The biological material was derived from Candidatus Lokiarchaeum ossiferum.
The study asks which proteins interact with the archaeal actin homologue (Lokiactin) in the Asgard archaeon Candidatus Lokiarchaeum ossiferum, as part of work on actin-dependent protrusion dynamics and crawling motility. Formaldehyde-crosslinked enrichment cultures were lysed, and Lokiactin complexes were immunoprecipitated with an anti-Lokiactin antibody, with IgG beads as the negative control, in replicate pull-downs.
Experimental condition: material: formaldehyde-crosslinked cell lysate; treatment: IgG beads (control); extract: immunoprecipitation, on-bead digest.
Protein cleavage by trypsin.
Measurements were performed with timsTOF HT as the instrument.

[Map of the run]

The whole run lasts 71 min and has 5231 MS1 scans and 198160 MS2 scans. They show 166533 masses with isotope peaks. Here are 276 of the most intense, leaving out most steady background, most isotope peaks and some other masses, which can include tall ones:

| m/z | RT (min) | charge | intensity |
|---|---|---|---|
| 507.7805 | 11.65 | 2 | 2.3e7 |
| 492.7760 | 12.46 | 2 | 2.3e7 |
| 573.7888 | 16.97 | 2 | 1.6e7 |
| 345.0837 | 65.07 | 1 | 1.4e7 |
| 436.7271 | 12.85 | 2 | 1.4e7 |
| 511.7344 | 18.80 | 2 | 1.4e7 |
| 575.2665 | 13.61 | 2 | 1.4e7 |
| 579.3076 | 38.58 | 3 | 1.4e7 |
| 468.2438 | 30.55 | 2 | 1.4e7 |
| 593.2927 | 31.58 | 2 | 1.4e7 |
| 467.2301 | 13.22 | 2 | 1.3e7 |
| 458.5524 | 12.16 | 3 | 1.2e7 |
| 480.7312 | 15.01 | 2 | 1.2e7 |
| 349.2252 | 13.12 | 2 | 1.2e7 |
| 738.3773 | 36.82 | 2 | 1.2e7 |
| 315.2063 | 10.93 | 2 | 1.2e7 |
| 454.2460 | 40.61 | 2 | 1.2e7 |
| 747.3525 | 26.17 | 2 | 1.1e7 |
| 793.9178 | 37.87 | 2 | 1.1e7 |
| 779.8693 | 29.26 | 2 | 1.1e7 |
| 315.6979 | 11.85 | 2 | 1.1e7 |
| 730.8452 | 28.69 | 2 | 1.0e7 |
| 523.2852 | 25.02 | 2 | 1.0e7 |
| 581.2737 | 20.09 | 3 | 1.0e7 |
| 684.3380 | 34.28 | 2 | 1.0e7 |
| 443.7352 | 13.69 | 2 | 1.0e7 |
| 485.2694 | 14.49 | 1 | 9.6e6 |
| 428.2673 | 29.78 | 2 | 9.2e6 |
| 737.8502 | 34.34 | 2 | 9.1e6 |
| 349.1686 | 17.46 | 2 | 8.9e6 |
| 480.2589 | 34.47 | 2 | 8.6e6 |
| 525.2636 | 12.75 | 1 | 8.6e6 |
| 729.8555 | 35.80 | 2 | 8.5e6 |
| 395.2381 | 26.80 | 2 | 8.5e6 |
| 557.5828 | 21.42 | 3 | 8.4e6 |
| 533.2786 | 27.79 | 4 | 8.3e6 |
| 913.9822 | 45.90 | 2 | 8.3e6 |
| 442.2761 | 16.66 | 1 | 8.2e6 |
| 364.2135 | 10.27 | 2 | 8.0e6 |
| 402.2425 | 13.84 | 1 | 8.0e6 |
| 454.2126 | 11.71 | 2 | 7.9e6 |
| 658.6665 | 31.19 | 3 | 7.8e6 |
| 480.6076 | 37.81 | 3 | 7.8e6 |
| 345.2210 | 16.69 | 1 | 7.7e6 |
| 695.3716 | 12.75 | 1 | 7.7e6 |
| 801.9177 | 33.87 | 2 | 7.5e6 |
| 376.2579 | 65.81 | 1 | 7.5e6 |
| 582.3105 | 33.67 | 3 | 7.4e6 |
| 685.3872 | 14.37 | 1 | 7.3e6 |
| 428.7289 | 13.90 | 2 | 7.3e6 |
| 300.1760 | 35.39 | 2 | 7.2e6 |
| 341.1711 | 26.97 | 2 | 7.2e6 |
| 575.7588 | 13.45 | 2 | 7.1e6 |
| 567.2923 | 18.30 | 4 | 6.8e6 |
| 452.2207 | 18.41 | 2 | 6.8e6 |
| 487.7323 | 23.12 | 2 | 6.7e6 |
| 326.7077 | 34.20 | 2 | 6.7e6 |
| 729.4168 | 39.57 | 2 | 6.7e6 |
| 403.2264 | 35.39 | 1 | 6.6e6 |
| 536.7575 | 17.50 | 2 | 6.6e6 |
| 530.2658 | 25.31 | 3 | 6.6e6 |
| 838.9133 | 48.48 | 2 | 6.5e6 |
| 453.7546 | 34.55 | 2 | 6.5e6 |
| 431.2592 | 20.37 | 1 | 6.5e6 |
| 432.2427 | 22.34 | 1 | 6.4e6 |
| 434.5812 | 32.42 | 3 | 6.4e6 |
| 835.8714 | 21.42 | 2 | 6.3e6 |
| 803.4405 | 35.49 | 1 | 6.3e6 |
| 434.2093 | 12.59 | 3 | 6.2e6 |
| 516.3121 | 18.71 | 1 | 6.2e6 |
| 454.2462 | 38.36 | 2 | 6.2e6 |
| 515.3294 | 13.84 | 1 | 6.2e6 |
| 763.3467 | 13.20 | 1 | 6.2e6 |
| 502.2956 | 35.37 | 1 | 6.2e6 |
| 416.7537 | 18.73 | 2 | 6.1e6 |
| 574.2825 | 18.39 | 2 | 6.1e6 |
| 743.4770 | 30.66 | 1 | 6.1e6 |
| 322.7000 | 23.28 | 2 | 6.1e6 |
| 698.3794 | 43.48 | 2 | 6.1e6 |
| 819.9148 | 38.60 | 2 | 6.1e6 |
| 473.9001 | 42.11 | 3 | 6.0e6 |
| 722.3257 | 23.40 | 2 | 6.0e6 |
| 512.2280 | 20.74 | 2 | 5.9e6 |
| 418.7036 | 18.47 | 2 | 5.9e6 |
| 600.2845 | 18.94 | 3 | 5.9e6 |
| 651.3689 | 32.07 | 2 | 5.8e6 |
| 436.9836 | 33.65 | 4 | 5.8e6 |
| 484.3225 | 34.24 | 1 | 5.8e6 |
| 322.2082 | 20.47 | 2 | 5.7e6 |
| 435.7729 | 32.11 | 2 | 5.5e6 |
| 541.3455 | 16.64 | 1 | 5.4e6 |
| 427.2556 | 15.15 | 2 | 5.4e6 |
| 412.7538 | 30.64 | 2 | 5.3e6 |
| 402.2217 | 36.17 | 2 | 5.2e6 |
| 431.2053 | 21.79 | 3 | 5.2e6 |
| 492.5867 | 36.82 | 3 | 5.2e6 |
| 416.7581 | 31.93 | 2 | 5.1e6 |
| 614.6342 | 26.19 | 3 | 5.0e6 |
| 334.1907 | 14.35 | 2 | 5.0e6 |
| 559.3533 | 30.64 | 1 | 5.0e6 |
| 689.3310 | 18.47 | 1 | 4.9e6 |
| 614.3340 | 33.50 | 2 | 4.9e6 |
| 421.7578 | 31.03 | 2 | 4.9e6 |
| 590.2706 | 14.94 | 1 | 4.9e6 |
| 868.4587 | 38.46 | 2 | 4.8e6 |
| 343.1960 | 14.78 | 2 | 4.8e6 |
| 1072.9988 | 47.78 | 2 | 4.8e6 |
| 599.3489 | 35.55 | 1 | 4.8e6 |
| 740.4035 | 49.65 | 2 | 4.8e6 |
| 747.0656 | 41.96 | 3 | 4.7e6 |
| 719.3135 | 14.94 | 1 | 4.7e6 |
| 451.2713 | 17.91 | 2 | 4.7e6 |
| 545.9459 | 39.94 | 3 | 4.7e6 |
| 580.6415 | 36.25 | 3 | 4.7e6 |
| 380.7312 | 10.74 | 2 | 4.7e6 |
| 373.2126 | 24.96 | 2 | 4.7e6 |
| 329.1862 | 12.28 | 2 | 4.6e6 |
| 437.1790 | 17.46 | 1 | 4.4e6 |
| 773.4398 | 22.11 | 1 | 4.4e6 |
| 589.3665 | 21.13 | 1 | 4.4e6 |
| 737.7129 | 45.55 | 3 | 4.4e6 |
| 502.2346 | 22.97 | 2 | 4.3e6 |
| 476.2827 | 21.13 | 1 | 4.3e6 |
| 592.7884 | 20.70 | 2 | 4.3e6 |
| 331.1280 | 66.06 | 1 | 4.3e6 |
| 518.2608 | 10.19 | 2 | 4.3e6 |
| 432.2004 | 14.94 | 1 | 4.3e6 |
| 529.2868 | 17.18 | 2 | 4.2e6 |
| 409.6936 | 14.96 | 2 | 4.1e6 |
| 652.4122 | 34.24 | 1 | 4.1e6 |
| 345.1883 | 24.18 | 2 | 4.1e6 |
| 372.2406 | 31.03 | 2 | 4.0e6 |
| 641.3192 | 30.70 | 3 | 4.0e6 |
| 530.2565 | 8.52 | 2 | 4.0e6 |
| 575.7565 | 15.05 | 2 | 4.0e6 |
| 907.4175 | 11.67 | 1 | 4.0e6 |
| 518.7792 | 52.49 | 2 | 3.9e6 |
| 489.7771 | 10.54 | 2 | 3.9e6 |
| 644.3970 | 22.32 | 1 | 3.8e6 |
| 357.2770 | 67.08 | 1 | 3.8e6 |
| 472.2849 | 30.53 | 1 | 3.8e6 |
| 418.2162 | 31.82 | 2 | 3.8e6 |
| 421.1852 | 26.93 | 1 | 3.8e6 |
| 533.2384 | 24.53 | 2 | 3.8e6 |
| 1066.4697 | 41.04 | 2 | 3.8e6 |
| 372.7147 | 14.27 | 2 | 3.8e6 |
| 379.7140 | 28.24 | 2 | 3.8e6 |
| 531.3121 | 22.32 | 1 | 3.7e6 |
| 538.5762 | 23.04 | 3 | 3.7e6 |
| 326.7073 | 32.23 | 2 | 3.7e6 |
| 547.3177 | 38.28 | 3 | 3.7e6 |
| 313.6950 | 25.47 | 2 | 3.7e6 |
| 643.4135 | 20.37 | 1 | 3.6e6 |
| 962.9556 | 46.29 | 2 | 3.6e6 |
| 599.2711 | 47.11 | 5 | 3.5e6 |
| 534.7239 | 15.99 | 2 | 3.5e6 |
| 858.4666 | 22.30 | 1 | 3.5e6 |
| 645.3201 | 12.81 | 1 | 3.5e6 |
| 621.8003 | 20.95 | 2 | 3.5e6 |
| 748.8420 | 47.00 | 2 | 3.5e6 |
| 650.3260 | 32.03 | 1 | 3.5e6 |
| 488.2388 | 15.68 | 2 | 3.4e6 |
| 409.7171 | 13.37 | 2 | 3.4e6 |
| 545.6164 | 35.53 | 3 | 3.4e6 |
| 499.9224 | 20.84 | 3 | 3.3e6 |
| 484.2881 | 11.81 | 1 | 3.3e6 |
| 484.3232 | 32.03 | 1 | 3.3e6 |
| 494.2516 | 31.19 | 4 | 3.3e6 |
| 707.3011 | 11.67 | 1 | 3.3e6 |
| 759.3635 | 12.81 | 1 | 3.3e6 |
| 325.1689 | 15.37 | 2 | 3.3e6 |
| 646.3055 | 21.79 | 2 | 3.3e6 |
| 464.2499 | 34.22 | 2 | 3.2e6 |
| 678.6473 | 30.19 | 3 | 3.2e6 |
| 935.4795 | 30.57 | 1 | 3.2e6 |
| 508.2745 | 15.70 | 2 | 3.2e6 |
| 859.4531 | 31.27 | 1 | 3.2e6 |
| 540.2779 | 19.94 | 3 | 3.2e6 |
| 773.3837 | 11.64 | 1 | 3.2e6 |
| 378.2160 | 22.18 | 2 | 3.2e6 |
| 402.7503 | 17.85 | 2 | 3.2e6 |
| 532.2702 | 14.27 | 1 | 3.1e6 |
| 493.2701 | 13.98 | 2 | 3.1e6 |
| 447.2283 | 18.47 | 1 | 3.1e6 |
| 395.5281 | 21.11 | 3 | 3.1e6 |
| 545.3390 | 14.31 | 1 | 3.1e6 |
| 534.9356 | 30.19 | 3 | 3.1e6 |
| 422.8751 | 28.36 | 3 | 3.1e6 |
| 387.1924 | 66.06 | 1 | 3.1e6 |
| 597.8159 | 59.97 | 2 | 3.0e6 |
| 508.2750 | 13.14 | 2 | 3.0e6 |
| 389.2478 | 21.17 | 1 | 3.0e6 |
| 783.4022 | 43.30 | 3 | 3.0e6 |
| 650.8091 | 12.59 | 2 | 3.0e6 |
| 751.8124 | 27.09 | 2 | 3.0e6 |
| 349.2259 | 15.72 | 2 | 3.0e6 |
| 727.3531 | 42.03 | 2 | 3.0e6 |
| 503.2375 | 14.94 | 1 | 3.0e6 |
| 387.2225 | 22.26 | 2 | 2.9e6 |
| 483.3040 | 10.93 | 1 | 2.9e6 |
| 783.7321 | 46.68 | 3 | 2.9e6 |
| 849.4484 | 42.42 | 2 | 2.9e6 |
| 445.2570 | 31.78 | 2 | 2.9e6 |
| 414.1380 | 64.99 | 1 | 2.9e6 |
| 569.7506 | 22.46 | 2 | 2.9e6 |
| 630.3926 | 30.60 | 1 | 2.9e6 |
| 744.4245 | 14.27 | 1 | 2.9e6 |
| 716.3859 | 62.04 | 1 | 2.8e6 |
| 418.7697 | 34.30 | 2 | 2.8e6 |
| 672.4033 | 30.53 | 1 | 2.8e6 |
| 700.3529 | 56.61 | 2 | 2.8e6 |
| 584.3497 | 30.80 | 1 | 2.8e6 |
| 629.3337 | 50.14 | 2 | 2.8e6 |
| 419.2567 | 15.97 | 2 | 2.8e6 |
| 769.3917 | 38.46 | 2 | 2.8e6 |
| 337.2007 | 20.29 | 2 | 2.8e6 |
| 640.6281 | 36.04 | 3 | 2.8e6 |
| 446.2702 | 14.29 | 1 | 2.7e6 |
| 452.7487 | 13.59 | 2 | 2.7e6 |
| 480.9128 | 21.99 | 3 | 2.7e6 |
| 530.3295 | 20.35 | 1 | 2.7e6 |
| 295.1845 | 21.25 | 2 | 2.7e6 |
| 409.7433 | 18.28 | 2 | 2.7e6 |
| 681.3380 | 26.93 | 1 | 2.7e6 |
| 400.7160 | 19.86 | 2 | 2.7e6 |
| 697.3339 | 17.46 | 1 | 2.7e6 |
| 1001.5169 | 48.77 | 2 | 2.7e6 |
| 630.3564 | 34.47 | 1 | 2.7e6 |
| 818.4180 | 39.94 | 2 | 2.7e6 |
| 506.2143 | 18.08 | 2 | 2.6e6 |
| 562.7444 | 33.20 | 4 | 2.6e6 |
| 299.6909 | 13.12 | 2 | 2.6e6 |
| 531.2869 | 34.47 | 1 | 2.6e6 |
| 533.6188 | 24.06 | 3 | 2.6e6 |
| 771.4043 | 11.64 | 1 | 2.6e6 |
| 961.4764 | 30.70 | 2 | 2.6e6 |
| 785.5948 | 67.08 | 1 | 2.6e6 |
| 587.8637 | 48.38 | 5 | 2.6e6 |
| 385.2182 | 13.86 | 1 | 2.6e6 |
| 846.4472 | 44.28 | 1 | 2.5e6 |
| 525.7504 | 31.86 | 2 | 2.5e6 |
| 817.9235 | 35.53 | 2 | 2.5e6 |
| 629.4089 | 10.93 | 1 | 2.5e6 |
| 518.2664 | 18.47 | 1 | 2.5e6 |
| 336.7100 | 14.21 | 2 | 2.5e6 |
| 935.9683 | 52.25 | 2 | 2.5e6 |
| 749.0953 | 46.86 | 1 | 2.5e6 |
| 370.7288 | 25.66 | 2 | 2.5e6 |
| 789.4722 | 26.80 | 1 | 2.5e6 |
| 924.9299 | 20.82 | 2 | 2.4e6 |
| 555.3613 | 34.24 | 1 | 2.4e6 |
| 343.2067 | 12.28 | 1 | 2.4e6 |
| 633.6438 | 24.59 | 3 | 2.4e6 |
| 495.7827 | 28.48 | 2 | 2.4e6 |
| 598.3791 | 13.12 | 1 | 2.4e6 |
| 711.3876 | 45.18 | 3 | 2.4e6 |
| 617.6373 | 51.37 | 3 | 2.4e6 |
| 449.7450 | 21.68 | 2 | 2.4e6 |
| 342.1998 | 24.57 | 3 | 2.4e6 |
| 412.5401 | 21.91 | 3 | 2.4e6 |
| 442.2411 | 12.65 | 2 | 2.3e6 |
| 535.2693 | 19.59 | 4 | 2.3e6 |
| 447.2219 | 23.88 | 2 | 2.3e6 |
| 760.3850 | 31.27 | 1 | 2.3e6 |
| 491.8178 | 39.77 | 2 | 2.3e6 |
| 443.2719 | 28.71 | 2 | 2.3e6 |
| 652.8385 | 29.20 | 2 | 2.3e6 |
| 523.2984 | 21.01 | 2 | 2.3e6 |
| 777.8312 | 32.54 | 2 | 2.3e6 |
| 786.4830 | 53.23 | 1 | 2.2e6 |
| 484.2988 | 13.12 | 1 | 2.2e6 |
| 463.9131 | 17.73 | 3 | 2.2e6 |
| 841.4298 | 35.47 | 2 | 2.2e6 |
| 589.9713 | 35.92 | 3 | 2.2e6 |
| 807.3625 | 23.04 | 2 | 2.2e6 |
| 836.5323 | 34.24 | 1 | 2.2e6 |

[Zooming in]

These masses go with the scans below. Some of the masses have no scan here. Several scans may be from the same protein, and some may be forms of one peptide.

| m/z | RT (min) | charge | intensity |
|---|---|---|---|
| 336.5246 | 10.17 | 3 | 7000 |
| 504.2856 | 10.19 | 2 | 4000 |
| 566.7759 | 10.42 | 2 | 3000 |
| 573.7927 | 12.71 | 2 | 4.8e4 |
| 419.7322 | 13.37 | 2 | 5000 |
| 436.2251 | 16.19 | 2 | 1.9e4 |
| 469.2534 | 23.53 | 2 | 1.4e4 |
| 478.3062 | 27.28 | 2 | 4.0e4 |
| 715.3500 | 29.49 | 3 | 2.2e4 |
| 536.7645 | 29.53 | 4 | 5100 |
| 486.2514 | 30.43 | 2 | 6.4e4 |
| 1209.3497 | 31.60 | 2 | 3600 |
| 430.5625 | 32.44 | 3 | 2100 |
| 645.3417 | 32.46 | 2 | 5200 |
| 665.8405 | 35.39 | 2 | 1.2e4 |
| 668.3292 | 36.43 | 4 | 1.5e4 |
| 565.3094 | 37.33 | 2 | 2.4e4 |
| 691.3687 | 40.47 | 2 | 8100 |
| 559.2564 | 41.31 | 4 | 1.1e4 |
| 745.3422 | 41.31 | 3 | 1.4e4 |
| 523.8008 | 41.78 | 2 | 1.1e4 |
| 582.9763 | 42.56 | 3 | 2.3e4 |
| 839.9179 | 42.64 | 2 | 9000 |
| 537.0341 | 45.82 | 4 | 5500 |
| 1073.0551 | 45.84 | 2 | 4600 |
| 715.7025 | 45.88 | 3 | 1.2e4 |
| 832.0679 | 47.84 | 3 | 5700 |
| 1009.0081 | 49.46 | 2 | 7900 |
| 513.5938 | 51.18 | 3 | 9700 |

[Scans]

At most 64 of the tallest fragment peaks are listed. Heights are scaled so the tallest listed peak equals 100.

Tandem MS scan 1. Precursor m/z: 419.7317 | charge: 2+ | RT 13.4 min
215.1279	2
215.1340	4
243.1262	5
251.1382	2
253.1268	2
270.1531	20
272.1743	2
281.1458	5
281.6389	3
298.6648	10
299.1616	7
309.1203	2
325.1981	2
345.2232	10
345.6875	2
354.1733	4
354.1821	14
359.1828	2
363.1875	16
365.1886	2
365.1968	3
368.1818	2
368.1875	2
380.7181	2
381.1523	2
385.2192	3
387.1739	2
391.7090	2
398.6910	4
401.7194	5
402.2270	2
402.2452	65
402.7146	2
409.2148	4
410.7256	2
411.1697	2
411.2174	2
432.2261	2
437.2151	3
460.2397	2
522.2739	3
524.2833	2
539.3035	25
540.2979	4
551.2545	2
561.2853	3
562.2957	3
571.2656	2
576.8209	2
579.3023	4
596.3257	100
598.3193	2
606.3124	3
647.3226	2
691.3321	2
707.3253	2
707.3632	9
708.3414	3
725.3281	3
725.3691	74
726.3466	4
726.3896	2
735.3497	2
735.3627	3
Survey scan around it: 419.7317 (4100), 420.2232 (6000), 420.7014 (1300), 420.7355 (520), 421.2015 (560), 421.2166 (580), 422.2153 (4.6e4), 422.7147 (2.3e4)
Suggested sequence: LEGHGGLR
Assignment confidence: 99%
Runners-up: nothing close
Ion assignments: {"596.3257": "y6", "725.3691": "y7", "402.2452": "y4", "539.3035": "y5", "270.1531": "y5²⁺", "363.1875": "y7²⁺", "354.1821": "y7-H2O²⁺", "298.6648": "y6²⁺", "345.2232": "y3", "707.3632": "y7-H2O", "579.3023": "y6-NH3", "385.2192": "y4-NH3", "708.3414": "y7-NH3", "437.2151": "b4", "522.2739": "y5-NH3", "410.7256": "prec-H2O²⁺", "551.2545": "b6", "381.1523": "EGHG internal", "411.2174": "prec-NH3²⁺"}

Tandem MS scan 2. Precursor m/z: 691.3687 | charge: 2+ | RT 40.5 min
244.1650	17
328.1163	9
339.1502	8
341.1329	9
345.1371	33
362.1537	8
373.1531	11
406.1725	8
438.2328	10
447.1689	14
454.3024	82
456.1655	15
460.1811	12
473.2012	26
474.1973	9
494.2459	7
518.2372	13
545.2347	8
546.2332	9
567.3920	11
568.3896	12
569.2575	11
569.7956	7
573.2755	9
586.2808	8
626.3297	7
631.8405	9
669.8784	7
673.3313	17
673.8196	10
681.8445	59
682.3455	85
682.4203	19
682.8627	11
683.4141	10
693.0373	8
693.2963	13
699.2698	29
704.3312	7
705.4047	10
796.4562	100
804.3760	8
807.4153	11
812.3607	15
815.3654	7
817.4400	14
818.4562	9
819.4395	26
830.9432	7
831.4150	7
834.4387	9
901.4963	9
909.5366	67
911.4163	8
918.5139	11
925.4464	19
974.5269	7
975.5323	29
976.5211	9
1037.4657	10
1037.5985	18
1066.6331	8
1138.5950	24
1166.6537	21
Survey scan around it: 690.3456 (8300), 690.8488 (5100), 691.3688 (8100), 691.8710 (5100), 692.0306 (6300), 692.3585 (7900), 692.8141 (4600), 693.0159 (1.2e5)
Suggested sequence: TNEQINDIPLPK
Assignment confidence: 99%
Runners-up: nothing close
Ion assignments: {"796.4562": "y7", "454.3024": "y4", "909.5366": "y8", "345.1371": "b3", "473.2012": "b4", "1138.5950": "b10", "1166.6537": "y10", "682.4203": "y6", "1037.5985": "y9", "244.1650": "y2", "456.1655": "b4-NH3", "682.8627": "prec-NH3²⁺", "569.2575": "b5-NH3", "567.3920": "y5", "631.8405": "y11-H2O²⁺", "328.1163": "b3-NH3", "911.4163": "b8-NH3", "586.2808": "b5", "815.3654": "b7"}

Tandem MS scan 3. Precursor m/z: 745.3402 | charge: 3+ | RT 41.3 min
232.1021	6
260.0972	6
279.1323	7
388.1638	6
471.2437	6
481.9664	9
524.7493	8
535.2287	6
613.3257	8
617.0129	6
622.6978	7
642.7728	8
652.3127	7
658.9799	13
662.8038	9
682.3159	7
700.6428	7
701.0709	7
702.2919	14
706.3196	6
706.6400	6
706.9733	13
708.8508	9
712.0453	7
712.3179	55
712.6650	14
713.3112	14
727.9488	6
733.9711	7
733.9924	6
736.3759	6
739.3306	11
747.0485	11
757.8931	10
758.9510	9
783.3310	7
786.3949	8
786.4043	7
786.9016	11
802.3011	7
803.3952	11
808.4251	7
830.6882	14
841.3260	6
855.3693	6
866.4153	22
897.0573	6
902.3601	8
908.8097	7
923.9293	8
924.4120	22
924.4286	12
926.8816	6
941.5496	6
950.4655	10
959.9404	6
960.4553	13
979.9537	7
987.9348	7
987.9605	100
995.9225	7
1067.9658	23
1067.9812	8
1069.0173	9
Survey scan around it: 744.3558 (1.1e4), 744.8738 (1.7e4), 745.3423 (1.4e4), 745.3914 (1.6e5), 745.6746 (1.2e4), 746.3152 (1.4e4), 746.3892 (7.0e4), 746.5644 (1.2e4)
Suggested sequence: VC[Carbamidomethyl]GADC[Carbamidomethyl]GVIHNTFAYHWAR
Assignment confidence: 99%
Runners-up: nothing close
Ion assignments: {"987.9605": "y17²⁺", "712.3179": "y18³⁺", "1067.9658": "y18²⁺", "866.4153": "y14²⁺", "924.4286": "y15²⁺ iso1", "786.9016": "y13²⁺ iso1", "803.3952": "y6", "739.3306": "prec-H2O³⁺", "950.4655": "y7", "757.8931": "y12²⁺", "786.3949": "y13²⁺", "923.9293": "y15²⁺", "642.7728": "b12²⁺", "388.1638": "b4", "535.2287": "b10²⁺"}

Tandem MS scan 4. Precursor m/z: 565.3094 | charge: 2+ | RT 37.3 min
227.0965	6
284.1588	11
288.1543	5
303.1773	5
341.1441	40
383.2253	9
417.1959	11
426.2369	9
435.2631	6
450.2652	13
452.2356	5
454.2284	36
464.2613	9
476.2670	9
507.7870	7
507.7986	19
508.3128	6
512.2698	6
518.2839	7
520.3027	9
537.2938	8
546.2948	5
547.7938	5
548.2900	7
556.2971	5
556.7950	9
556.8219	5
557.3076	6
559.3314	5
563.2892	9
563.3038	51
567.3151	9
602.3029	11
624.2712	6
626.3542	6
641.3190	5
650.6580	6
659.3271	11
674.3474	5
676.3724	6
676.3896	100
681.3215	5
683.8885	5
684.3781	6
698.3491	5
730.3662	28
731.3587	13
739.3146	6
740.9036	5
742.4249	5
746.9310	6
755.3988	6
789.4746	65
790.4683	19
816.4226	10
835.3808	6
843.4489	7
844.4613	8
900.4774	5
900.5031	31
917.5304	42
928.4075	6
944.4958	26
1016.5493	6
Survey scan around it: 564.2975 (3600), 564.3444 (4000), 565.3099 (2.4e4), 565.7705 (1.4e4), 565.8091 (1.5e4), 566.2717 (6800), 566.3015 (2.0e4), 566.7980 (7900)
Suggested sequence: DPQILSTDIK
Assignment confidence: 99%
Runners-up: nothing close
Ion assignments: {"676.3896": "y6", "789.4746": "y7", "563.3038": "y5", "917.5304": "y8", "341.1441": "b3", "454.2284": "b4", "900.5031": "y8-NH3", "507.7986": "y9²⁺", "450.2652": "y8-H2O²⁺", "417.1959": "LSTD internal", "567.3151": "b5", "476.2670": "y4", "556.7950": "prec-NH3²⁺", "426.2369": "a4", "755.3988": "b7", "556.2971": "prec-H2O²⁺"}

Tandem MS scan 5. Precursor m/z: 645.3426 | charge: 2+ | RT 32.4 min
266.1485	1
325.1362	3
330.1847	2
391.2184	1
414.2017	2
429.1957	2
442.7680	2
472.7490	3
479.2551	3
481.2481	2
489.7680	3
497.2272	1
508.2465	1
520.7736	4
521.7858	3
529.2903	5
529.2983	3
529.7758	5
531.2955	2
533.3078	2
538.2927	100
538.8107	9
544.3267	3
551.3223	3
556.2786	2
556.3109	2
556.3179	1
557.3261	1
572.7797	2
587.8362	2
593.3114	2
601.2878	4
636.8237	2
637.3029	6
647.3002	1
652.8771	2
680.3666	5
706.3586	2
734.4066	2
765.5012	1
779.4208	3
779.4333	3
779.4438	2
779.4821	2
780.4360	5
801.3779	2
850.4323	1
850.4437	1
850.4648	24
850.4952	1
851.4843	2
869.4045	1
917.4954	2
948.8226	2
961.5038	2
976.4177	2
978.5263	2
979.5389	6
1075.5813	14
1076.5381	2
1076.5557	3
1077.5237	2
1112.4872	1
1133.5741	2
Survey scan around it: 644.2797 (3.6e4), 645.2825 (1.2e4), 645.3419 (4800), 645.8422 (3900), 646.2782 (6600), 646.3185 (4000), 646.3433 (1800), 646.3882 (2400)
Suggested sequence: DVPQAVEEFKK
Assignment confidence: 99%
Runners-up: nothing close
Ion assignments: {"538.2927": "y9²⁺", "850.4648": "y7", "1075.5813": "y9", "529.7758": "y9-NH3²⁺", "529.2903": "y9-H2O²⁺", "680.3666": "y5", "551.3223": "y4", "489.7680": "y8²⁺", "779.4333": "y6", "978.5263": "y8", "481.2481": "y8-NH3²⁺", "961.5038": "y8-NH3", "587.8362": "y10²⁺", "636.8237": "prec-NH3²⁺", "533.3078": "y4-H2O"}

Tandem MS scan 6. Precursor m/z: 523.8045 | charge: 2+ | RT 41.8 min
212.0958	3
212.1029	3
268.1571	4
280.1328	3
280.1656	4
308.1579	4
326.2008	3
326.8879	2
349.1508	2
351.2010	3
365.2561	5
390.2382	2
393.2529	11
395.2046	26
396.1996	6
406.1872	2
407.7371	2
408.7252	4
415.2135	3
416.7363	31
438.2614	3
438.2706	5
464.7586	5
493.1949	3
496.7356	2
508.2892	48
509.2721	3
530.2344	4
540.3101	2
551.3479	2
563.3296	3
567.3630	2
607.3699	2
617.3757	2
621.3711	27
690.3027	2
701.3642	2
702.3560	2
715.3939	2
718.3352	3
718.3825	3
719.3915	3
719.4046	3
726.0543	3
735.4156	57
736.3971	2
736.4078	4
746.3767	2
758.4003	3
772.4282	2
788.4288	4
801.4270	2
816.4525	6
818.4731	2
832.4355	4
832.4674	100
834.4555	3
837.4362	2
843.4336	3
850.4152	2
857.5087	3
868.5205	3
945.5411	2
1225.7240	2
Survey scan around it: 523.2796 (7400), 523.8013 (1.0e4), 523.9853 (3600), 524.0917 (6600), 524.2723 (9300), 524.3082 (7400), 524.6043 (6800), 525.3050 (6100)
Suggested sequence: TLPNIIYGR
Assignment confidence: 99%
Runners-up: nothing close
Ion assignments: {"832.4674": "y7", "735.4156": "y6", "508.2892": "y4", "416.7363": "y7²⁺", "621.3711": "y5", "395.2046": "y3", "438.2706": "LPNI internal", "464.7586": "y8-NH3²⁺", "212.1029": "PN internal", "718.3825": "y6-NH3", "390.2382": "IIY internal", "945.5411": "y8"}

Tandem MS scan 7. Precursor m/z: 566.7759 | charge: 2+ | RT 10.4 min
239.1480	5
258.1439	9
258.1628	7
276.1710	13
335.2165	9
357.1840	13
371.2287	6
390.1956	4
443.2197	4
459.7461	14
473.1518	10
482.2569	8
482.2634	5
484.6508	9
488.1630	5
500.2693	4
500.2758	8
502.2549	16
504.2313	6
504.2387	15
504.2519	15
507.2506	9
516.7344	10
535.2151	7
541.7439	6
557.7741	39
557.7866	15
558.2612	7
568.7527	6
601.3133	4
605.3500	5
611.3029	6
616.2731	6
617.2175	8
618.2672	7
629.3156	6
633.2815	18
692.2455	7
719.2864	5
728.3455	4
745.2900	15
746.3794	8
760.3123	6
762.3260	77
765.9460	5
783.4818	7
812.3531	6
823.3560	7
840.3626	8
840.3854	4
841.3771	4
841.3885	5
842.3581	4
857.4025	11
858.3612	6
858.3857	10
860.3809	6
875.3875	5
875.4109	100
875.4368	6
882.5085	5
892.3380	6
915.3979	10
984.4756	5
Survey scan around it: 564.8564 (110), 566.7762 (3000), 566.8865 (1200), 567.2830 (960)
Suggested sequence: EKIEENDQK
Assignment confidence: 99%
Runners-up: nothing close
Ion assignments: {"875.4109": "y7", "762.3260": "y6", "557.7741": "prec-H2O²⁺", "633.2815": "y5", "502.2549": "y8²⁺", "504.2387": "y4", "745.2900": "y6-NH3", "857.4025": "y7-H2O", "858.3857": "b7", "258.1439": "b2", "840.3626": "b7-H2O", "558.2612": "prec-NH3²⁺", "371.2287": "b3", "611.3029": "b5-H2O", "629.3156": "b5", "482.2634": "b4-H2O", "488.1630": "EEND internal", "500.2693": "b4", "601.3133": "a5", "390.1956": "y3"}

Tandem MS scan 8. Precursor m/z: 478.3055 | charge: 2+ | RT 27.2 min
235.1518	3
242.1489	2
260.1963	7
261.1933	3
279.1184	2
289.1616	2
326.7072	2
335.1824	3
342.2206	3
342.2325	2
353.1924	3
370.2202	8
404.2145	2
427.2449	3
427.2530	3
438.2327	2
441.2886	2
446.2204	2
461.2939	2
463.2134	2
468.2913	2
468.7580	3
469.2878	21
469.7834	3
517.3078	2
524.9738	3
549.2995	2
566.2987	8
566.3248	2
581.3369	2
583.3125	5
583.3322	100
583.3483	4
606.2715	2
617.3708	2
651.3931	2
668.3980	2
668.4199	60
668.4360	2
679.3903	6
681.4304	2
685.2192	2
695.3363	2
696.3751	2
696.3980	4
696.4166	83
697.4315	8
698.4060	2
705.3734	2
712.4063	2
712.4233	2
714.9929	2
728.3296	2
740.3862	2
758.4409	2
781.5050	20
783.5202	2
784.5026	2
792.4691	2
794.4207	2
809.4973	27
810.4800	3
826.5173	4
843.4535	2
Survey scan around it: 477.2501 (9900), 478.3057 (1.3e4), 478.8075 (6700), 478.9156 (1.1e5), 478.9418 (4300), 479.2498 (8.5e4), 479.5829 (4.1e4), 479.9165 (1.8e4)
Suggested sequence: RNVVNIIK
Assignment confidence: 95%
Runners-up: nothing close
Ion assignments: {"583.3322": "b5", "696.4166": "b6", "668.4199": "a6", "809.4973": "b7", "469.2878": "b4", "781.5050": "a7", "566.2987": "b5-NH3", "370.2202": "b3", "260.1963": "y2", "679.3903": "b6-NH3", "235.1518": "b4²⁺", "353.1924": "b3-NH3", "342.2206": "a3", "792.4691": "b7-NH3", "668.4360": "y6-NH3"}

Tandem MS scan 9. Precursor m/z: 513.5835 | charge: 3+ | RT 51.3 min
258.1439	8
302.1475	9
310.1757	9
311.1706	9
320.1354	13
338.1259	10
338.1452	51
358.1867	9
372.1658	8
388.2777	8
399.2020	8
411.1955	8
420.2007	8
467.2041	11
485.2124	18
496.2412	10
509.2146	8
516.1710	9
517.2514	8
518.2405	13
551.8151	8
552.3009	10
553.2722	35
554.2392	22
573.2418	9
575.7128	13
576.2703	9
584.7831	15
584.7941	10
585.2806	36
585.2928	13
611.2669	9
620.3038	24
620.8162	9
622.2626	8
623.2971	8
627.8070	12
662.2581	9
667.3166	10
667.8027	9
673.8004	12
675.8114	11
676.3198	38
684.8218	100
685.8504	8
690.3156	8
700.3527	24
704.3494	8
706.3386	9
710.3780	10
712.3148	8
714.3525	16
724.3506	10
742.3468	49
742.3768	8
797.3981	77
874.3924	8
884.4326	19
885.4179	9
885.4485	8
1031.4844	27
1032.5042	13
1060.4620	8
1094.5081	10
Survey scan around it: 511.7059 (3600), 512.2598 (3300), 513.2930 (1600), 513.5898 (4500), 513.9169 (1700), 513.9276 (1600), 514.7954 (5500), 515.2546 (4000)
Suggested sequence: GLEAHFSPFGWYK
Assignment confidence: 99%
Runners-up: nothing close
Ion assignments: {"684.8218": "y11²⁺", "797.3981": "y6", "338.1452": "EAH internal", "742.3468": "b7", "676.3198": "y11-NH3²⁺", "553.2722": "y4", "1031.4844": "y8", "620.3038": "y10²⁺", "700.3527": "y5", "554.2392": "FGWY internal", "884.4326": "y7", "485.2124": "EAHF internal", "714.3525": "a7", "584.7831": "y9²⁺", "320.1354": "EAH-H2O internal", "675.8114": "y11-H2O²⁺", "724.3506": "b7-H2O", "310.1757": "y2", "302.1475": "PFG internal", "576.2703": "y9-NH3²⁺", "372.1658": "HFS internal", "411.1955": "b8-H2O²⁺", "399.2020": "y6²⁺", "420.2007": "b8²⁺"}

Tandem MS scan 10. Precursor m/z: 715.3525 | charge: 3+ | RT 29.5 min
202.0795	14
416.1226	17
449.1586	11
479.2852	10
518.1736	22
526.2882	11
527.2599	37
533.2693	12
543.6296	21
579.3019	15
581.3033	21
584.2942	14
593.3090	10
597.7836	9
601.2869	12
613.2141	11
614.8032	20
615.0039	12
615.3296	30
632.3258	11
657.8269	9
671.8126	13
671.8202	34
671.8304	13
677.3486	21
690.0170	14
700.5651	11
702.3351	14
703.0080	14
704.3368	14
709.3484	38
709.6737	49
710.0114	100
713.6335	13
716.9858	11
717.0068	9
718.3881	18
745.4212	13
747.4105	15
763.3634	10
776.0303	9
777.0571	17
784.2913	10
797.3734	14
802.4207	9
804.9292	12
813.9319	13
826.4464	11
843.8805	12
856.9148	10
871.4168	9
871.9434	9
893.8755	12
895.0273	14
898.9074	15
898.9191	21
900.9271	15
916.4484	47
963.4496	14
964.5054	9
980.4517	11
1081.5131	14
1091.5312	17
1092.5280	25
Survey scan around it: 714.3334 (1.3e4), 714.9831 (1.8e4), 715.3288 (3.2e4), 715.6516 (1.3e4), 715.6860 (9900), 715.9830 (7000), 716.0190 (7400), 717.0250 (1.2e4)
Suggested sequence: DGETDHPIILHNSPSGAVER
Assignment confidence: 90%
Runners-up: nothing close
Ion assignments: {"710.0114": "prec-NH3³⁺ iso1", "709.6737": "prec-NH3³⁺", "916.4484": "y9", "709.3484": "prec-H2O³⁺", "527.2599": "y10²⁺", "671.8202": "b12²⁺", "518.1736": "b5", "614.8032": "b11²⁺", "1091.5312": "b10", "813.9319": "y15²⁺", "745.4212": "y14²⁺", "804.9292": "y15-H2O²⁺", "601.2869": "y6-NH3", "802.4207": "y8", "871.4168": "b17²⁺"}

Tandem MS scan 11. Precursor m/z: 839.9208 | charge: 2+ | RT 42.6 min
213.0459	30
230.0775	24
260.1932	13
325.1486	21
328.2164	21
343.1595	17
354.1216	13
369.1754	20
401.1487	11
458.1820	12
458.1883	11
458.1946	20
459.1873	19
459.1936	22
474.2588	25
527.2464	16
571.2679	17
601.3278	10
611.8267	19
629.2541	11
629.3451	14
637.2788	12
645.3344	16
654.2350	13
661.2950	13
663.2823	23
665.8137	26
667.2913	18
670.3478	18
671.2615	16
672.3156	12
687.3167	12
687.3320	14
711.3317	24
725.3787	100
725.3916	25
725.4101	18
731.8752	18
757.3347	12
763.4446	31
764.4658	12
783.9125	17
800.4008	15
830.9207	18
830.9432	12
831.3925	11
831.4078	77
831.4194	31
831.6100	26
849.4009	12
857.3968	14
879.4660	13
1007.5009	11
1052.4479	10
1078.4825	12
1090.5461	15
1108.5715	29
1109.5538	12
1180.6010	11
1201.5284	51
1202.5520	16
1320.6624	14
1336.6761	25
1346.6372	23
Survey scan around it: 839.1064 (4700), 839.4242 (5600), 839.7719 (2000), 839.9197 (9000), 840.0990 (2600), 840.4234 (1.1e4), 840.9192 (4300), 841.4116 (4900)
Suggested sequence: NDLDLTEDERFAIK
Assignment confidence: 99%
Runners-up: nothing close
Ion assignments: {"725.3787": "y12²⁺", "831.4078": "prec-NH3²⁺", "1201.5284": "b10", "763.4446": "y6", "1108.5715": "y9", "1336.6761": "y11", "230.0775": "b2", "325.1486": "b3-H2O", "830.9207": "prec-H2O²⁺", "343.1595": "b3", "571.2679": "b5", "1090.5461": "y9-H2O", "260.1932": "y2", "672.3156": "b6", "1007.5009": "y8", "458.1883": "b4"}

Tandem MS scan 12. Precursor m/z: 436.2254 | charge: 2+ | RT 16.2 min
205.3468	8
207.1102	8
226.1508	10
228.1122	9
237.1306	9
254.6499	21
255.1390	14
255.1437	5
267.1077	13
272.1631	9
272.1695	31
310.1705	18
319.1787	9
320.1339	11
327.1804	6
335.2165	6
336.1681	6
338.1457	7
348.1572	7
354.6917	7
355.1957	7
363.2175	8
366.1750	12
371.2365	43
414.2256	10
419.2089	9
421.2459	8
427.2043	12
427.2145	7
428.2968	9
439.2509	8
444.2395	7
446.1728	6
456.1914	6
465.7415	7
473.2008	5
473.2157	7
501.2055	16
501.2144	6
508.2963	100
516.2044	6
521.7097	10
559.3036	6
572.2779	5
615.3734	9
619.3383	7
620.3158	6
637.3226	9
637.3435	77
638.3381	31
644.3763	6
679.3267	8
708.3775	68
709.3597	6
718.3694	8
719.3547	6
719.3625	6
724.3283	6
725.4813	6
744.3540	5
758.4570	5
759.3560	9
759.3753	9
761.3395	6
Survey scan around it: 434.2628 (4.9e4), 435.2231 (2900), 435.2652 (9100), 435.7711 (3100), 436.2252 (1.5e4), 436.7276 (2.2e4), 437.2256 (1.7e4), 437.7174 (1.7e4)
Suggested sequence: YAEHVPR
Assignment confidence: 99%
Runners-up: nothing close
Ion assignments: {"508.2963": "y4", "637.3435": "y5", "708.3775": "y6", "371.2365": "y3", "272.1695": "y2", "254.6499": "y4²⁺", "310.1705": "y5-H2O²⁺", "501.2055": "b4", "267.1077": "EH internal", "366.1750": "EHV internal", "320.1339": "AEH-H2O internal", "319.1787": "y5²⁺", "207.1102": "a2", "679.3267": "b6-H2O", "619.3383": "y5-H2O", "427.2145": "prec-H2O²⁺", "338.1457": "AEH internal", "354.6917": "y6²⁺", "620.3158": "y5-NH3", "255.1437": "y2-NH3"}

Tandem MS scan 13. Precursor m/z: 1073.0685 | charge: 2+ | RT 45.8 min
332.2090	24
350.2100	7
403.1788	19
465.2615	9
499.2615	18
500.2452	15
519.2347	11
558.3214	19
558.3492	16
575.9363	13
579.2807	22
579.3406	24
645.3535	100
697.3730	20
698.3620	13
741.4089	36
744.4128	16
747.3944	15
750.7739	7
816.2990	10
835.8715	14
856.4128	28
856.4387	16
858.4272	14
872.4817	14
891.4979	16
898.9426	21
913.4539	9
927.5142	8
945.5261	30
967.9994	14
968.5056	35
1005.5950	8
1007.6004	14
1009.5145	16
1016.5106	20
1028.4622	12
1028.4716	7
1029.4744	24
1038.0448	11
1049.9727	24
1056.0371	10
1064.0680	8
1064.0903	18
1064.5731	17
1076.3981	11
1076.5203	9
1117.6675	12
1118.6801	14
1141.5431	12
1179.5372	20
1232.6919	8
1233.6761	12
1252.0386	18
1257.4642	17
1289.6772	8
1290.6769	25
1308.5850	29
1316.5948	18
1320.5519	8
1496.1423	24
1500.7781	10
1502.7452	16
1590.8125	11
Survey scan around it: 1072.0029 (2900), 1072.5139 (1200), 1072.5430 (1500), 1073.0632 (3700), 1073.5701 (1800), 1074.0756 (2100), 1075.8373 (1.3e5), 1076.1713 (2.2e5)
Suggested sequence: IVHDIYDGDIIFVSPEGKK
Assignment confidence: 99%
Runners-up: nothing close
Ion assignments: {"645.3535": "y6", "856.4128": "b7", "332.2090": "b3-H2O", "1016.5106": "y18²⁺", "558.3214": "y5", "1064.5731": "prec-H2O²⁺ iso1", "744.4128": "y7", "891.4979": "y8", "1118.6801": "y10 iso1", "1117.6675": "y10", "1141.5431": "b10", "1500.7781": "b13", "913.4539": "b8", "1232.6919": "y11", "1064.0680": "prec-H2O²⁺", "1028.4716": "b9"}

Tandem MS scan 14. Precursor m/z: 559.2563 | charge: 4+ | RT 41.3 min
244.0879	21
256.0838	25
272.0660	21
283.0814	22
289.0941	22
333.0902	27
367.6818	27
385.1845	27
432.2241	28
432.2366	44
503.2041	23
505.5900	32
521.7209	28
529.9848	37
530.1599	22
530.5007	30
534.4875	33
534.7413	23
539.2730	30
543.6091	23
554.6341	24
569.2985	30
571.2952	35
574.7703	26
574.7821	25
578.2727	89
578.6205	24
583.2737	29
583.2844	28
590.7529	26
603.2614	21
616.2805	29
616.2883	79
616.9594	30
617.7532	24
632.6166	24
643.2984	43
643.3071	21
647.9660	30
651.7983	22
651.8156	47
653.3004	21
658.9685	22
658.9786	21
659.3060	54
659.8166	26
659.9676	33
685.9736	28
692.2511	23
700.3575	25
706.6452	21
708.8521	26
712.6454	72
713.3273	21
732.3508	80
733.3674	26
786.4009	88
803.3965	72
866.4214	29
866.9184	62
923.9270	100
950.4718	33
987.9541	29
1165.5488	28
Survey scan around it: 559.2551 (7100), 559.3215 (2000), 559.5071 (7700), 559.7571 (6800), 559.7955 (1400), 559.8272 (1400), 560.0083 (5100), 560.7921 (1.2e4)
Same neutral mass as scan 3, in a different charge state and at about the same time. Shared peaks include that scan's y6, y7, y13²⁺, y14²⁺, y15²⁺ and y17²⁺.
Suggested sequence: VC[Carbamidomethyl]GADC[Carbamidomethyl]GVIHNTFAYHWAR
Assignment confidence: 99%
Runners-up: nothing close
Ion assignments: {"923.9270": "y15²⁺", "786.4009": "y13²⁺", "732.3508": "y5", "616.2883": "y15³⁺", "803.3965": "y6", "651.8156": "y10²⁺", "432.2366": "y3", "643.2984": "y10-NH3²⁺", "950.4718": "y7", "534.4875": "y18⁴⁺", "505.5900": "y12³⁺", "569.2985": "y4", "987.9541": "y17²⁺", "866.4214": "y14²⁺", "583.2844": "y9²⁺", "1165.5488": "y9", "333.0902": "DC[Carbamidomethyl]G internal", "574.7703": "y9-NH3²⁺", "534.7413": "y18⁴⁺ iso1", "658.9685": "y17³⁺"}

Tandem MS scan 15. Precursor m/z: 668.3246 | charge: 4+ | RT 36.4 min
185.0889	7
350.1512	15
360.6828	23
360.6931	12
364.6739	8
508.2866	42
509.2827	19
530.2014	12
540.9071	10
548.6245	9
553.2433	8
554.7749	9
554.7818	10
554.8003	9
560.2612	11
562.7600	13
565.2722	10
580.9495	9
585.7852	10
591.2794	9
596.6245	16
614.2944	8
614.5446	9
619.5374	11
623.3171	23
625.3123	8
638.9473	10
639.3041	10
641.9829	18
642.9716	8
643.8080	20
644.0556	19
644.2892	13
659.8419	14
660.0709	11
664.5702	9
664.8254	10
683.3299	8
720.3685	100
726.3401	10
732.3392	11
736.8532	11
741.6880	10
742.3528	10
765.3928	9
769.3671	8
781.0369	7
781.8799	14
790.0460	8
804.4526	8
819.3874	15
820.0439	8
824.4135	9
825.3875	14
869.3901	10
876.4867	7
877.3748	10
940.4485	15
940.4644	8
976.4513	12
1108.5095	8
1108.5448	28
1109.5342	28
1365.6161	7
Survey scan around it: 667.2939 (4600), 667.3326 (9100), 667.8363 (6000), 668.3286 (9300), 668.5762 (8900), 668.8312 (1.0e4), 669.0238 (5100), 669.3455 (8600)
Suggested sequence: VVDHNYASHTYFKPAGYPDGIYR
Assignment confidence: 99%
Runners-up: nothing close
Ion assignments: {"720.3685": "y6", "508.2866": "y4", "1108.5448": "y10", "623.3171": "y5", "360.6828": "y6²⁺", "596.6245": "b16³⁺", "940.4485": "y8", "781.8799": "b13²⁺", "562.7600": "b10²⁺", "644.2892": "b11²⁺", "530.2014": "DHNY internal", "565.2722": "b5", "869.3901": "b8-NH3", "824.4135": "y14²⁺", "554.7749": "y10²⁺", "364.6739": "b6²⁺", "683.3299": "b18³⁺"}

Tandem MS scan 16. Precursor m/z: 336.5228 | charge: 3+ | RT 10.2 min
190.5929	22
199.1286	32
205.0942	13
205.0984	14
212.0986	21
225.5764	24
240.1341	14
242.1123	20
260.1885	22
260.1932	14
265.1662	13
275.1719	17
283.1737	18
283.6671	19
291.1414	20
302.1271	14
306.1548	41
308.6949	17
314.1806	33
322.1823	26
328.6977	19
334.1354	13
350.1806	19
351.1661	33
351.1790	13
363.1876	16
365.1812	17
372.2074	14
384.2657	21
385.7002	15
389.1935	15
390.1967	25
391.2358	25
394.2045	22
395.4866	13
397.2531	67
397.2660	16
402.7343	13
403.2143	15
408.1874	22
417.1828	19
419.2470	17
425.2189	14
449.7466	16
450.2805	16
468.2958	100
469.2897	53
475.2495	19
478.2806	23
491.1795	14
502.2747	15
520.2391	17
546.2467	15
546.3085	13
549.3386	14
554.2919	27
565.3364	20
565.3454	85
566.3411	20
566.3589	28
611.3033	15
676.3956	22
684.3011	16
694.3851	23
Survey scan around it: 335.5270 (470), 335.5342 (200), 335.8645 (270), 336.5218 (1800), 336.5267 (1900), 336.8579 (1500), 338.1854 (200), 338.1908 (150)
Suggested sequence: GKQEPAHIK
Assignment confidence: 90%
Runners-up: nothing close
Ion assignments: {"468.2958": "y4", "565.3454": "y5", "397.2531": "y3", "306.1548": "b6²⁺", "314.1806": "b3", "199.1286": "y3²⁺", "322.1823": "AHI internal", "694.3851": "y6", "283.1737": "y5²⁺", "450.2805": "y4-H2O", "611.3033": "b6", "403.2143": "y7-NH3²⁺", "425.2189": "b4-H2O", "260.1932": "y2"}

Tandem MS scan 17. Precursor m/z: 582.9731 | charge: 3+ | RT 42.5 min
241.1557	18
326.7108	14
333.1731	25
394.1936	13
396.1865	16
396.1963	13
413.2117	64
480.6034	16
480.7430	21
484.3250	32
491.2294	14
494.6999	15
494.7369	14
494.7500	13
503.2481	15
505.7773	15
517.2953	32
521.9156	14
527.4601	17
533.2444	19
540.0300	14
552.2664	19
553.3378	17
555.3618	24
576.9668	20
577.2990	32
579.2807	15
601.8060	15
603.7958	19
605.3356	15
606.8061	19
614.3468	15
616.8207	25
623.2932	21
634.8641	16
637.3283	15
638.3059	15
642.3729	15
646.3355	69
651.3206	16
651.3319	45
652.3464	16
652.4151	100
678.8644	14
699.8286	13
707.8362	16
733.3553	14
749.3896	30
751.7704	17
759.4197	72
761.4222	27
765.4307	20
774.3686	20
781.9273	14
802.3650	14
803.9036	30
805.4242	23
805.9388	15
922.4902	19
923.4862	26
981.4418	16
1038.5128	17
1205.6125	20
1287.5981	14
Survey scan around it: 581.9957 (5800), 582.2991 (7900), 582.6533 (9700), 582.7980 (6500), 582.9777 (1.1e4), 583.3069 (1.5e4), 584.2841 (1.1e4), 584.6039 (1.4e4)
Suggested sequence: HIYKPADYLEAIGEK
Assignment confidence: 99%
Runners-up: nothing close
Ion assignments: {"759.4197": "y7", "646.3355": "y6", "413.2117": "b7²⁺", "651.3319": "b11²⁺", "577.2990": "prec-NH3³⁺", "517.2953": "y5", "333.1731": "y3", "805.4242": "y14²⁺", "576.9668": "prec-H2O³⁺", "1205.6125": "y11", "922.4902": "y8", "606.8061": "b10-H2O²⁺", "494.7500": "b8²⁺", "396.1963": "b3-H2O"}

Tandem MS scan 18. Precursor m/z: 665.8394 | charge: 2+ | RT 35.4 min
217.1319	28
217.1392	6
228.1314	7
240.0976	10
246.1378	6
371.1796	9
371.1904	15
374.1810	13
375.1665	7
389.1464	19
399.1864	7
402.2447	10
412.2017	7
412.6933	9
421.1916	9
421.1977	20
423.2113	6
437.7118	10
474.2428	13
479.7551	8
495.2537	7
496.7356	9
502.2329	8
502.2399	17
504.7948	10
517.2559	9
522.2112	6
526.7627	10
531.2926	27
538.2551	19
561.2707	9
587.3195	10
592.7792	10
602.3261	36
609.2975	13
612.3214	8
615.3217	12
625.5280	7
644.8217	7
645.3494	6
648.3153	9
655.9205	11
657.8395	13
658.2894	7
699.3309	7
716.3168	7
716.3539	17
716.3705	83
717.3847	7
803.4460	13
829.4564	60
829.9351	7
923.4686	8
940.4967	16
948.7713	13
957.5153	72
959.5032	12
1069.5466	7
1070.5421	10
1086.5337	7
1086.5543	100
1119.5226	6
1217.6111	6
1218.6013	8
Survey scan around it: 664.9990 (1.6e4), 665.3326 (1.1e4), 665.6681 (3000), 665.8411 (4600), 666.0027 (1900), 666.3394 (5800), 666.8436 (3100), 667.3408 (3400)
Suggested sequence: IMEQLNAENIR
Assignment confidence: 99%
Runners-up: nothing close
Ion assignments: {"1086.5543": "y9", "716.3705": "y6", "957.5153": "y8", "829.4564": "y7", "602.3261": "y5", "531.2926": "y4", "940.4967": "y8-NH3", "609.2975": "y10²⁺", "374.1810": "b3", "474.2428": "a4", "615.3217": "b5", "1070.5421": "y9-NH3 iso1", "402.2447": "y3", "502.2329": "b4", "1069.5466": "y9-NH3", "699.3309": "y6-NH3", "1217.6111": "y10", "217.1392": "a2"}

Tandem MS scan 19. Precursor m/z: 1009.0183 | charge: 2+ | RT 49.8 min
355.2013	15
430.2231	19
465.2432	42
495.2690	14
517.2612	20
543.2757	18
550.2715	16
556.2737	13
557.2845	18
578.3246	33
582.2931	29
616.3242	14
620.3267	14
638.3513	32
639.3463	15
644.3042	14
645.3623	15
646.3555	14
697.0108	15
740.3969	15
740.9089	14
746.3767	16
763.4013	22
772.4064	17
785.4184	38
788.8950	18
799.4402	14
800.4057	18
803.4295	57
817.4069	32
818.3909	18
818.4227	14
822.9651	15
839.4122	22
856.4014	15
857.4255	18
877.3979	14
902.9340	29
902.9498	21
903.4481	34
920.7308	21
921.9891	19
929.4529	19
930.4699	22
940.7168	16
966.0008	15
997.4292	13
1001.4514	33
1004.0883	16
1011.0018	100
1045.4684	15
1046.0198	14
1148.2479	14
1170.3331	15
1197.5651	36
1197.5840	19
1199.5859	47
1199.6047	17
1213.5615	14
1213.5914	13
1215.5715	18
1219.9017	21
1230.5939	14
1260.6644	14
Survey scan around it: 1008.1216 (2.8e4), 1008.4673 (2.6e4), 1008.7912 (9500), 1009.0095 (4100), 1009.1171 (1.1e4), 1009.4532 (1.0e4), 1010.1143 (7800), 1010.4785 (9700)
Compared with scan 13, this peptide measures about 128.10 Da lighter. Shared peaks include that scan's b7. Shifted by that mass: that scan's y5 to 430.2231 (y4 here), y6 to 517.2612 (y5 here), y7 to 616.3242 (y6 here), y8 to 763.4013 (y7 here).
Suggested sequence: IVHDIYDGDIIFVSPEGK
Assignment confidence: 90%
Runners-up: nothing close
Ion assignments: {"465.2432": "b4", "578.3246": "b5", "902.9340": "y16²⁺", "763.4013": "y7", "517.2612": "y5", "430.2231": "y4", "746.3767": "y7-NH3", "856.4014": "b7", "616.3242": "y6"}

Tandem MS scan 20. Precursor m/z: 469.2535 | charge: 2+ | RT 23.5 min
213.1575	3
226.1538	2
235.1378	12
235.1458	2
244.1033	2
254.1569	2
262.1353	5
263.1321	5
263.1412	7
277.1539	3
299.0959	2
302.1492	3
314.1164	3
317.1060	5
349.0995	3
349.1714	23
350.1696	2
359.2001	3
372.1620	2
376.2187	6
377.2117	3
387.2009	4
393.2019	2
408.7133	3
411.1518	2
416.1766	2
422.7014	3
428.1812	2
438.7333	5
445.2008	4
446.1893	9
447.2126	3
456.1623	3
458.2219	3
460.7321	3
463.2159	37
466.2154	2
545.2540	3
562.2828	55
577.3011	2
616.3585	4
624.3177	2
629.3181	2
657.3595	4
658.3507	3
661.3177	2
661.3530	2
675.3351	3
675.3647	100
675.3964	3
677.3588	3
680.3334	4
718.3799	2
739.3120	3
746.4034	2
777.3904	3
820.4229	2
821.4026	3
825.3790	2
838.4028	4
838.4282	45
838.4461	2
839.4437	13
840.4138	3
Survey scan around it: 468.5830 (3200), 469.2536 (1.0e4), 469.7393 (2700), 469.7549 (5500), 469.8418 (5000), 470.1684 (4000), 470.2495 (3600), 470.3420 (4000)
Suggested sequence: VYIVNSDK
Assignment confidence: 99%
Runners-up: nothing close
Ion assignments: {"675.3647": "y6", "562.2828": "y5", "838.4282": "y7", "463.2159": "y4", "349.1714": "y3", "446.1893": "y4-NH3", "263.1412": "b2", "376.2187": "b3", "262.1353": "y2", "317.1060": "NSD internal", "657.3595": "y6-H2O", "445.2008": "y4-H2O", "658.3507": "b6-H2O", "277.1539": "YI internal", "460.7321": "prec-NH3²⁺", "821.4026": "y7-NH3", "213.1575": "IV internal", "545.2540": "y5-NH3", "820.4229": "y7-H2O", "235.1458": "a2", "416.1766": "VNSD internal", "299.0959": "NSD-H2O internal"}

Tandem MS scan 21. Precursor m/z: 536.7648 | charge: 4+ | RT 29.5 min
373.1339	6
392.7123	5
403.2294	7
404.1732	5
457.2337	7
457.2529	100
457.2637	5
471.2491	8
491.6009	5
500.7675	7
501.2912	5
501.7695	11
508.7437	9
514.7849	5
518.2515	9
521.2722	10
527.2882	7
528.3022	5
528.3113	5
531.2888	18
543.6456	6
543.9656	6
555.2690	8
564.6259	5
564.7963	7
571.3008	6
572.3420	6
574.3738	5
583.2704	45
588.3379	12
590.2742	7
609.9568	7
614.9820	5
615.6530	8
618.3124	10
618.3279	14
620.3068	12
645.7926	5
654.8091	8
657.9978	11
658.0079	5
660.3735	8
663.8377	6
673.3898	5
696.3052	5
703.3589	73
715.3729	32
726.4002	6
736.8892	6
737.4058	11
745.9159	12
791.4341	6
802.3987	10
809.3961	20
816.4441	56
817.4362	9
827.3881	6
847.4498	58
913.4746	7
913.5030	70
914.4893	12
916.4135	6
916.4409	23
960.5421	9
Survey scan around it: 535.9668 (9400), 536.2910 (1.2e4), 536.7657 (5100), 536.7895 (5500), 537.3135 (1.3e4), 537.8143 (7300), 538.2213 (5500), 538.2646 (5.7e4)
Suggested sequence: DGETDHPIILHNSPSGAVER
Assignment confidence: 90%
Runners-up: nothing close
Ion assignments: {"715.3729": "y7", "916.4409": "y9", "531.2888": "y5", "618.3279": "y6", "657.9978": "y18³⁺", "802.3987": "y8", "518.2515": "y10-H2O²⁺", "913.4746": "y17-NH3²⁺", "457.2337": "y4-NH3", "403.2294": "y3", "827.3881": "b16-NH3²⁺", "736.8892": "y14-NH3²⁺", "614.9820": "y17³⁺"}

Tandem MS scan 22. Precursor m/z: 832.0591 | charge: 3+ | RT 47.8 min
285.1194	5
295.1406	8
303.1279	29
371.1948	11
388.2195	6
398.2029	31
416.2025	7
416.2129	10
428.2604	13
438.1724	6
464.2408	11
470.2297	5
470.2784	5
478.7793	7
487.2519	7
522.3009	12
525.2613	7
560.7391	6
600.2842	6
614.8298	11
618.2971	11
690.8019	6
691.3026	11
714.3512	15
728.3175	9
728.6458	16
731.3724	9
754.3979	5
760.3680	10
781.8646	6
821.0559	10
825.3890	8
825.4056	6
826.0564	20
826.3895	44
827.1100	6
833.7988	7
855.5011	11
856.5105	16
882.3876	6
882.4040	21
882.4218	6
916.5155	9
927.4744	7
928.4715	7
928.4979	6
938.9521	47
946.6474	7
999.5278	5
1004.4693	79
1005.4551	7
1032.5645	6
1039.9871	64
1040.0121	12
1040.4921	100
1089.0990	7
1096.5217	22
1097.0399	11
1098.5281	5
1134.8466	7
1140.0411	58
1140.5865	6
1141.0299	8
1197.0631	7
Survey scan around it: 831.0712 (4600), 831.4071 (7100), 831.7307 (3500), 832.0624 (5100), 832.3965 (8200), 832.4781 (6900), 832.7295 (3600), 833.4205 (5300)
Suggested sequence: TNSLAMLNAC[Carbamidomethyl]DEMSTPLAEAARK
Assignment confidence: 99%
Runners-up: nothing close
Ion assignments: {"1040.4921": "y19²⁺ iso1", "1004.4693": "y18²⁺", "1039.9871": "y19²⁺", "1140.0411": "y21²⁺", "938.9521": "y17²⁺", "826.3895": "prec-NH3³⁺", "398.2029": "b4-H2O", "303.1279": "b3", "1096.5217": "y20²⁺", "882.4040": "y16²⁺", "826.0564": "prec-H2O³⁺", "714.3512": "b7-NH3", "428.2604": "y8²⁺", "522.3009": "y10²⁺", "855.5011": "y8", "618.2971": "b6", "416.2129": "b4", "760.3680": "y21³⁺", "731.3724": "b7", "825.3890": "y15²⁺", "478.7793": "y9²⁺", "1197.0631": "y22²⁺", "487.2519": "b5", "388.2195": "a4", "600.2842": "b6-H2O", "470.2297": "b5-NH3", "285.1194": "b3-H2O"}

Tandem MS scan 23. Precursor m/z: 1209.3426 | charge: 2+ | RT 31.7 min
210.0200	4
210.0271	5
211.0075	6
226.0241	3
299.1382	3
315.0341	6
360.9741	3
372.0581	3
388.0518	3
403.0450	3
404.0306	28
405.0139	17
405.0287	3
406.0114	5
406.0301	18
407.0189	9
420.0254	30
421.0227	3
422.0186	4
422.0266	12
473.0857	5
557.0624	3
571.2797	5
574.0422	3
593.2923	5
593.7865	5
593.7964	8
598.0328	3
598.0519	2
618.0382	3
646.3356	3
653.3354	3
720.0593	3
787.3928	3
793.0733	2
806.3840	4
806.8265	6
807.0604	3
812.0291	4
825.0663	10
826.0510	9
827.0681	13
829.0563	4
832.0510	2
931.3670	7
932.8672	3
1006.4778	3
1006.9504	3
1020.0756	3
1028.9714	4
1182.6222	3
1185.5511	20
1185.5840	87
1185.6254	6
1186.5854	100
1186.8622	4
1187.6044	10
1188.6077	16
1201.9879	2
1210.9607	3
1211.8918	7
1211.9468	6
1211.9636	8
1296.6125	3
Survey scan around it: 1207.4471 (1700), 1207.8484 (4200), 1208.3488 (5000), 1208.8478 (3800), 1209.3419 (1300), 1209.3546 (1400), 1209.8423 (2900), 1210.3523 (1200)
Suggested sequence: no reliable match

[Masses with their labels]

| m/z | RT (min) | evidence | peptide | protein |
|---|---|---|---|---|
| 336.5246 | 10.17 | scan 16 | GKQEPAHIK | threonine--tRNA ligase (A0ABY6HNP2) |
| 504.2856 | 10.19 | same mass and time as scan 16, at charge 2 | GKQEPAHIK | threonine--tRNA ligase (A0ABY6HNP2) |
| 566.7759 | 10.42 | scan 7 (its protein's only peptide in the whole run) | EKIEENDQK | HEAT repeat domain-containing protein (A0ABY6HMN7) (rests on one peptide) |
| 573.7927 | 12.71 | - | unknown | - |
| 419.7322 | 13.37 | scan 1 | LEGHGGLR | F420-non-reducing hydrogenase vhc subunit A (A0ABY6HPB6) |
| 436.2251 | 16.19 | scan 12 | YAEHVPR | F420-non-reducing hydrogenase vhc subunit A (A0ABY6HPB6) |
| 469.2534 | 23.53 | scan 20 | VYIVNSDK | threonine--tRNA ligase (A0ABY6HNP2) |
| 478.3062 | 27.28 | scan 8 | RNVVNIIK | F420-non-reducing hydrogenase vhc subunit A (A0ABY6HPB6) |
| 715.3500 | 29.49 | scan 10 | DGETDHPIILHNSPSGAVER | threonine--tRNA ligase (A0ABY6HNP2) |
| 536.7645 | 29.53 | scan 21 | DGETDHPIILHNSPSGAVER | threonine--tRNA ligase (A0ABY6HNP2) |
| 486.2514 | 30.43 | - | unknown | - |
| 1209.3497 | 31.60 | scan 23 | unknown | - |
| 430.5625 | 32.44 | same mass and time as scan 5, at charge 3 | DVPQAVEEFKK | threonine--tRNA ligase (A0ABY6HNP2) |
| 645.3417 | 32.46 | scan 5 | DVPQAVEEFKK | threonine--tRNA ligase (A0ABY6HNP2) |
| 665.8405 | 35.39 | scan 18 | IMEQLNAENIR | threonine--tRNA ligase (A0ABY6HNP2) |
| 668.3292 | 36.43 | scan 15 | VVDHNYASHTYFKPAGYPDGIYR | F420-non-reducing hydrogenase vhc subunit A (A0ABY6HPB6) |
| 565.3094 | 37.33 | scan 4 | DPQILSTDIK | F420-non-reducing hydrogenase vhc subunit A (A0ABY6HPB6) |
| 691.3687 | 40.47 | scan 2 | TNEQINDIPLPK | threonine--tRNA ligase (A0ABY6HNP2) |
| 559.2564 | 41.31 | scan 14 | VC[Carbamidomethyl]GADC[Carbamidomethyl]GVIHNTFAYHWAR | F420-non-reducing hydrogenase vhc subunit A (A0ABY6HPB6) |
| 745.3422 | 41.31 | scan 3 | VC[Carbamidomethyl]GADC[Carbamidomethyl]GVIHNTFAYHWAR | F420-non-reducing hydrogenase vhc subunit A (A0ABY6HPB6) |
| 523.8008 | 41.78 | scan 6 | TLPNIIYGR | Uncharacterized protein (A0ABY6HXX8) |
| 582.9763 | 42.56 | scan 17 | HIYKPADYLEAIGEK | F420-non-reducing hydrogenase vhc subunit A (A0ABY6HPB6) |
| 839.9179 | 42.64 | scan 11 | NDLDLTEDERFAIK | Uncharacterized protein (A0ABY6HXX8) |
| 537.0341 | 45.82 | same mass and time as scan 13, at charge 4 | IVHDIYDGDIIFVSPEGKK | F420-non-reducing hydrogenase vhc subunit A (A0ABY6HPB6) |
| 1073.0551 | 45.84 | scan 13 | IVHDIYDGDIIFVSPEGKK | F420-non-reducing hydrogenase vhc subunit A (A0ABY6HPB6) |
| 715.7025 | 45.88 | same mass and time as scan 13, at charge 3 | IVHDIYDGDIIFVSPEGKK | F420-non-reducing hydrogenase vhc subunit A (A0ABY6HPB6) |
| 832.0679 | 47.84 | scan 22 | TNSLAMLNAC[Carbamidomethyl]DEMSTPLAEAARK | F420-non-reducing hydrogenase vhc subunit A (A0ABY6HPB6) |
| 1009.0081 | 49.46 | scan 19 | IVHDIYDGDIIFVSPEGK | F420-non-reducing hydrogenase vhc subunit A (A0ABY6HPB6) |
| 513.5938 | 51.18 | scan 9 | GLEAHFSPFGWYK | threonine--tRNA ligase (A0ABY6HNP2) |

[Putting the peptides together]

- Scans 1, 3, 4, 8, 12, 13, 14, 15, 17, 19 and 22: 10 peptides of F420-non-reducing hydrogenase vhc subunit A (NEF87_001639, A0ABY6HPB6). These scans cover residues 15-22, 53-59, 131-138, 238-317, 323-341 and 358-367 of its 445 residues.
- Scans 2, 5, 9, 10, 16, 18, 20 and 21: 7 peptides of threonine--tRNA ligase (NEF87_001418, A0ABY6HNP2). These scans cover residues 152-164, 197-204, 245-253, 399-409, 516-535, 580-590 and 644-655 of its 686 residues.
- Scans 6 and 11: 2 peptides of Uncharacterized protein (NEF87_004662, A0ABY6HXX8). These scans cover residues 391-413 of its 431 residues.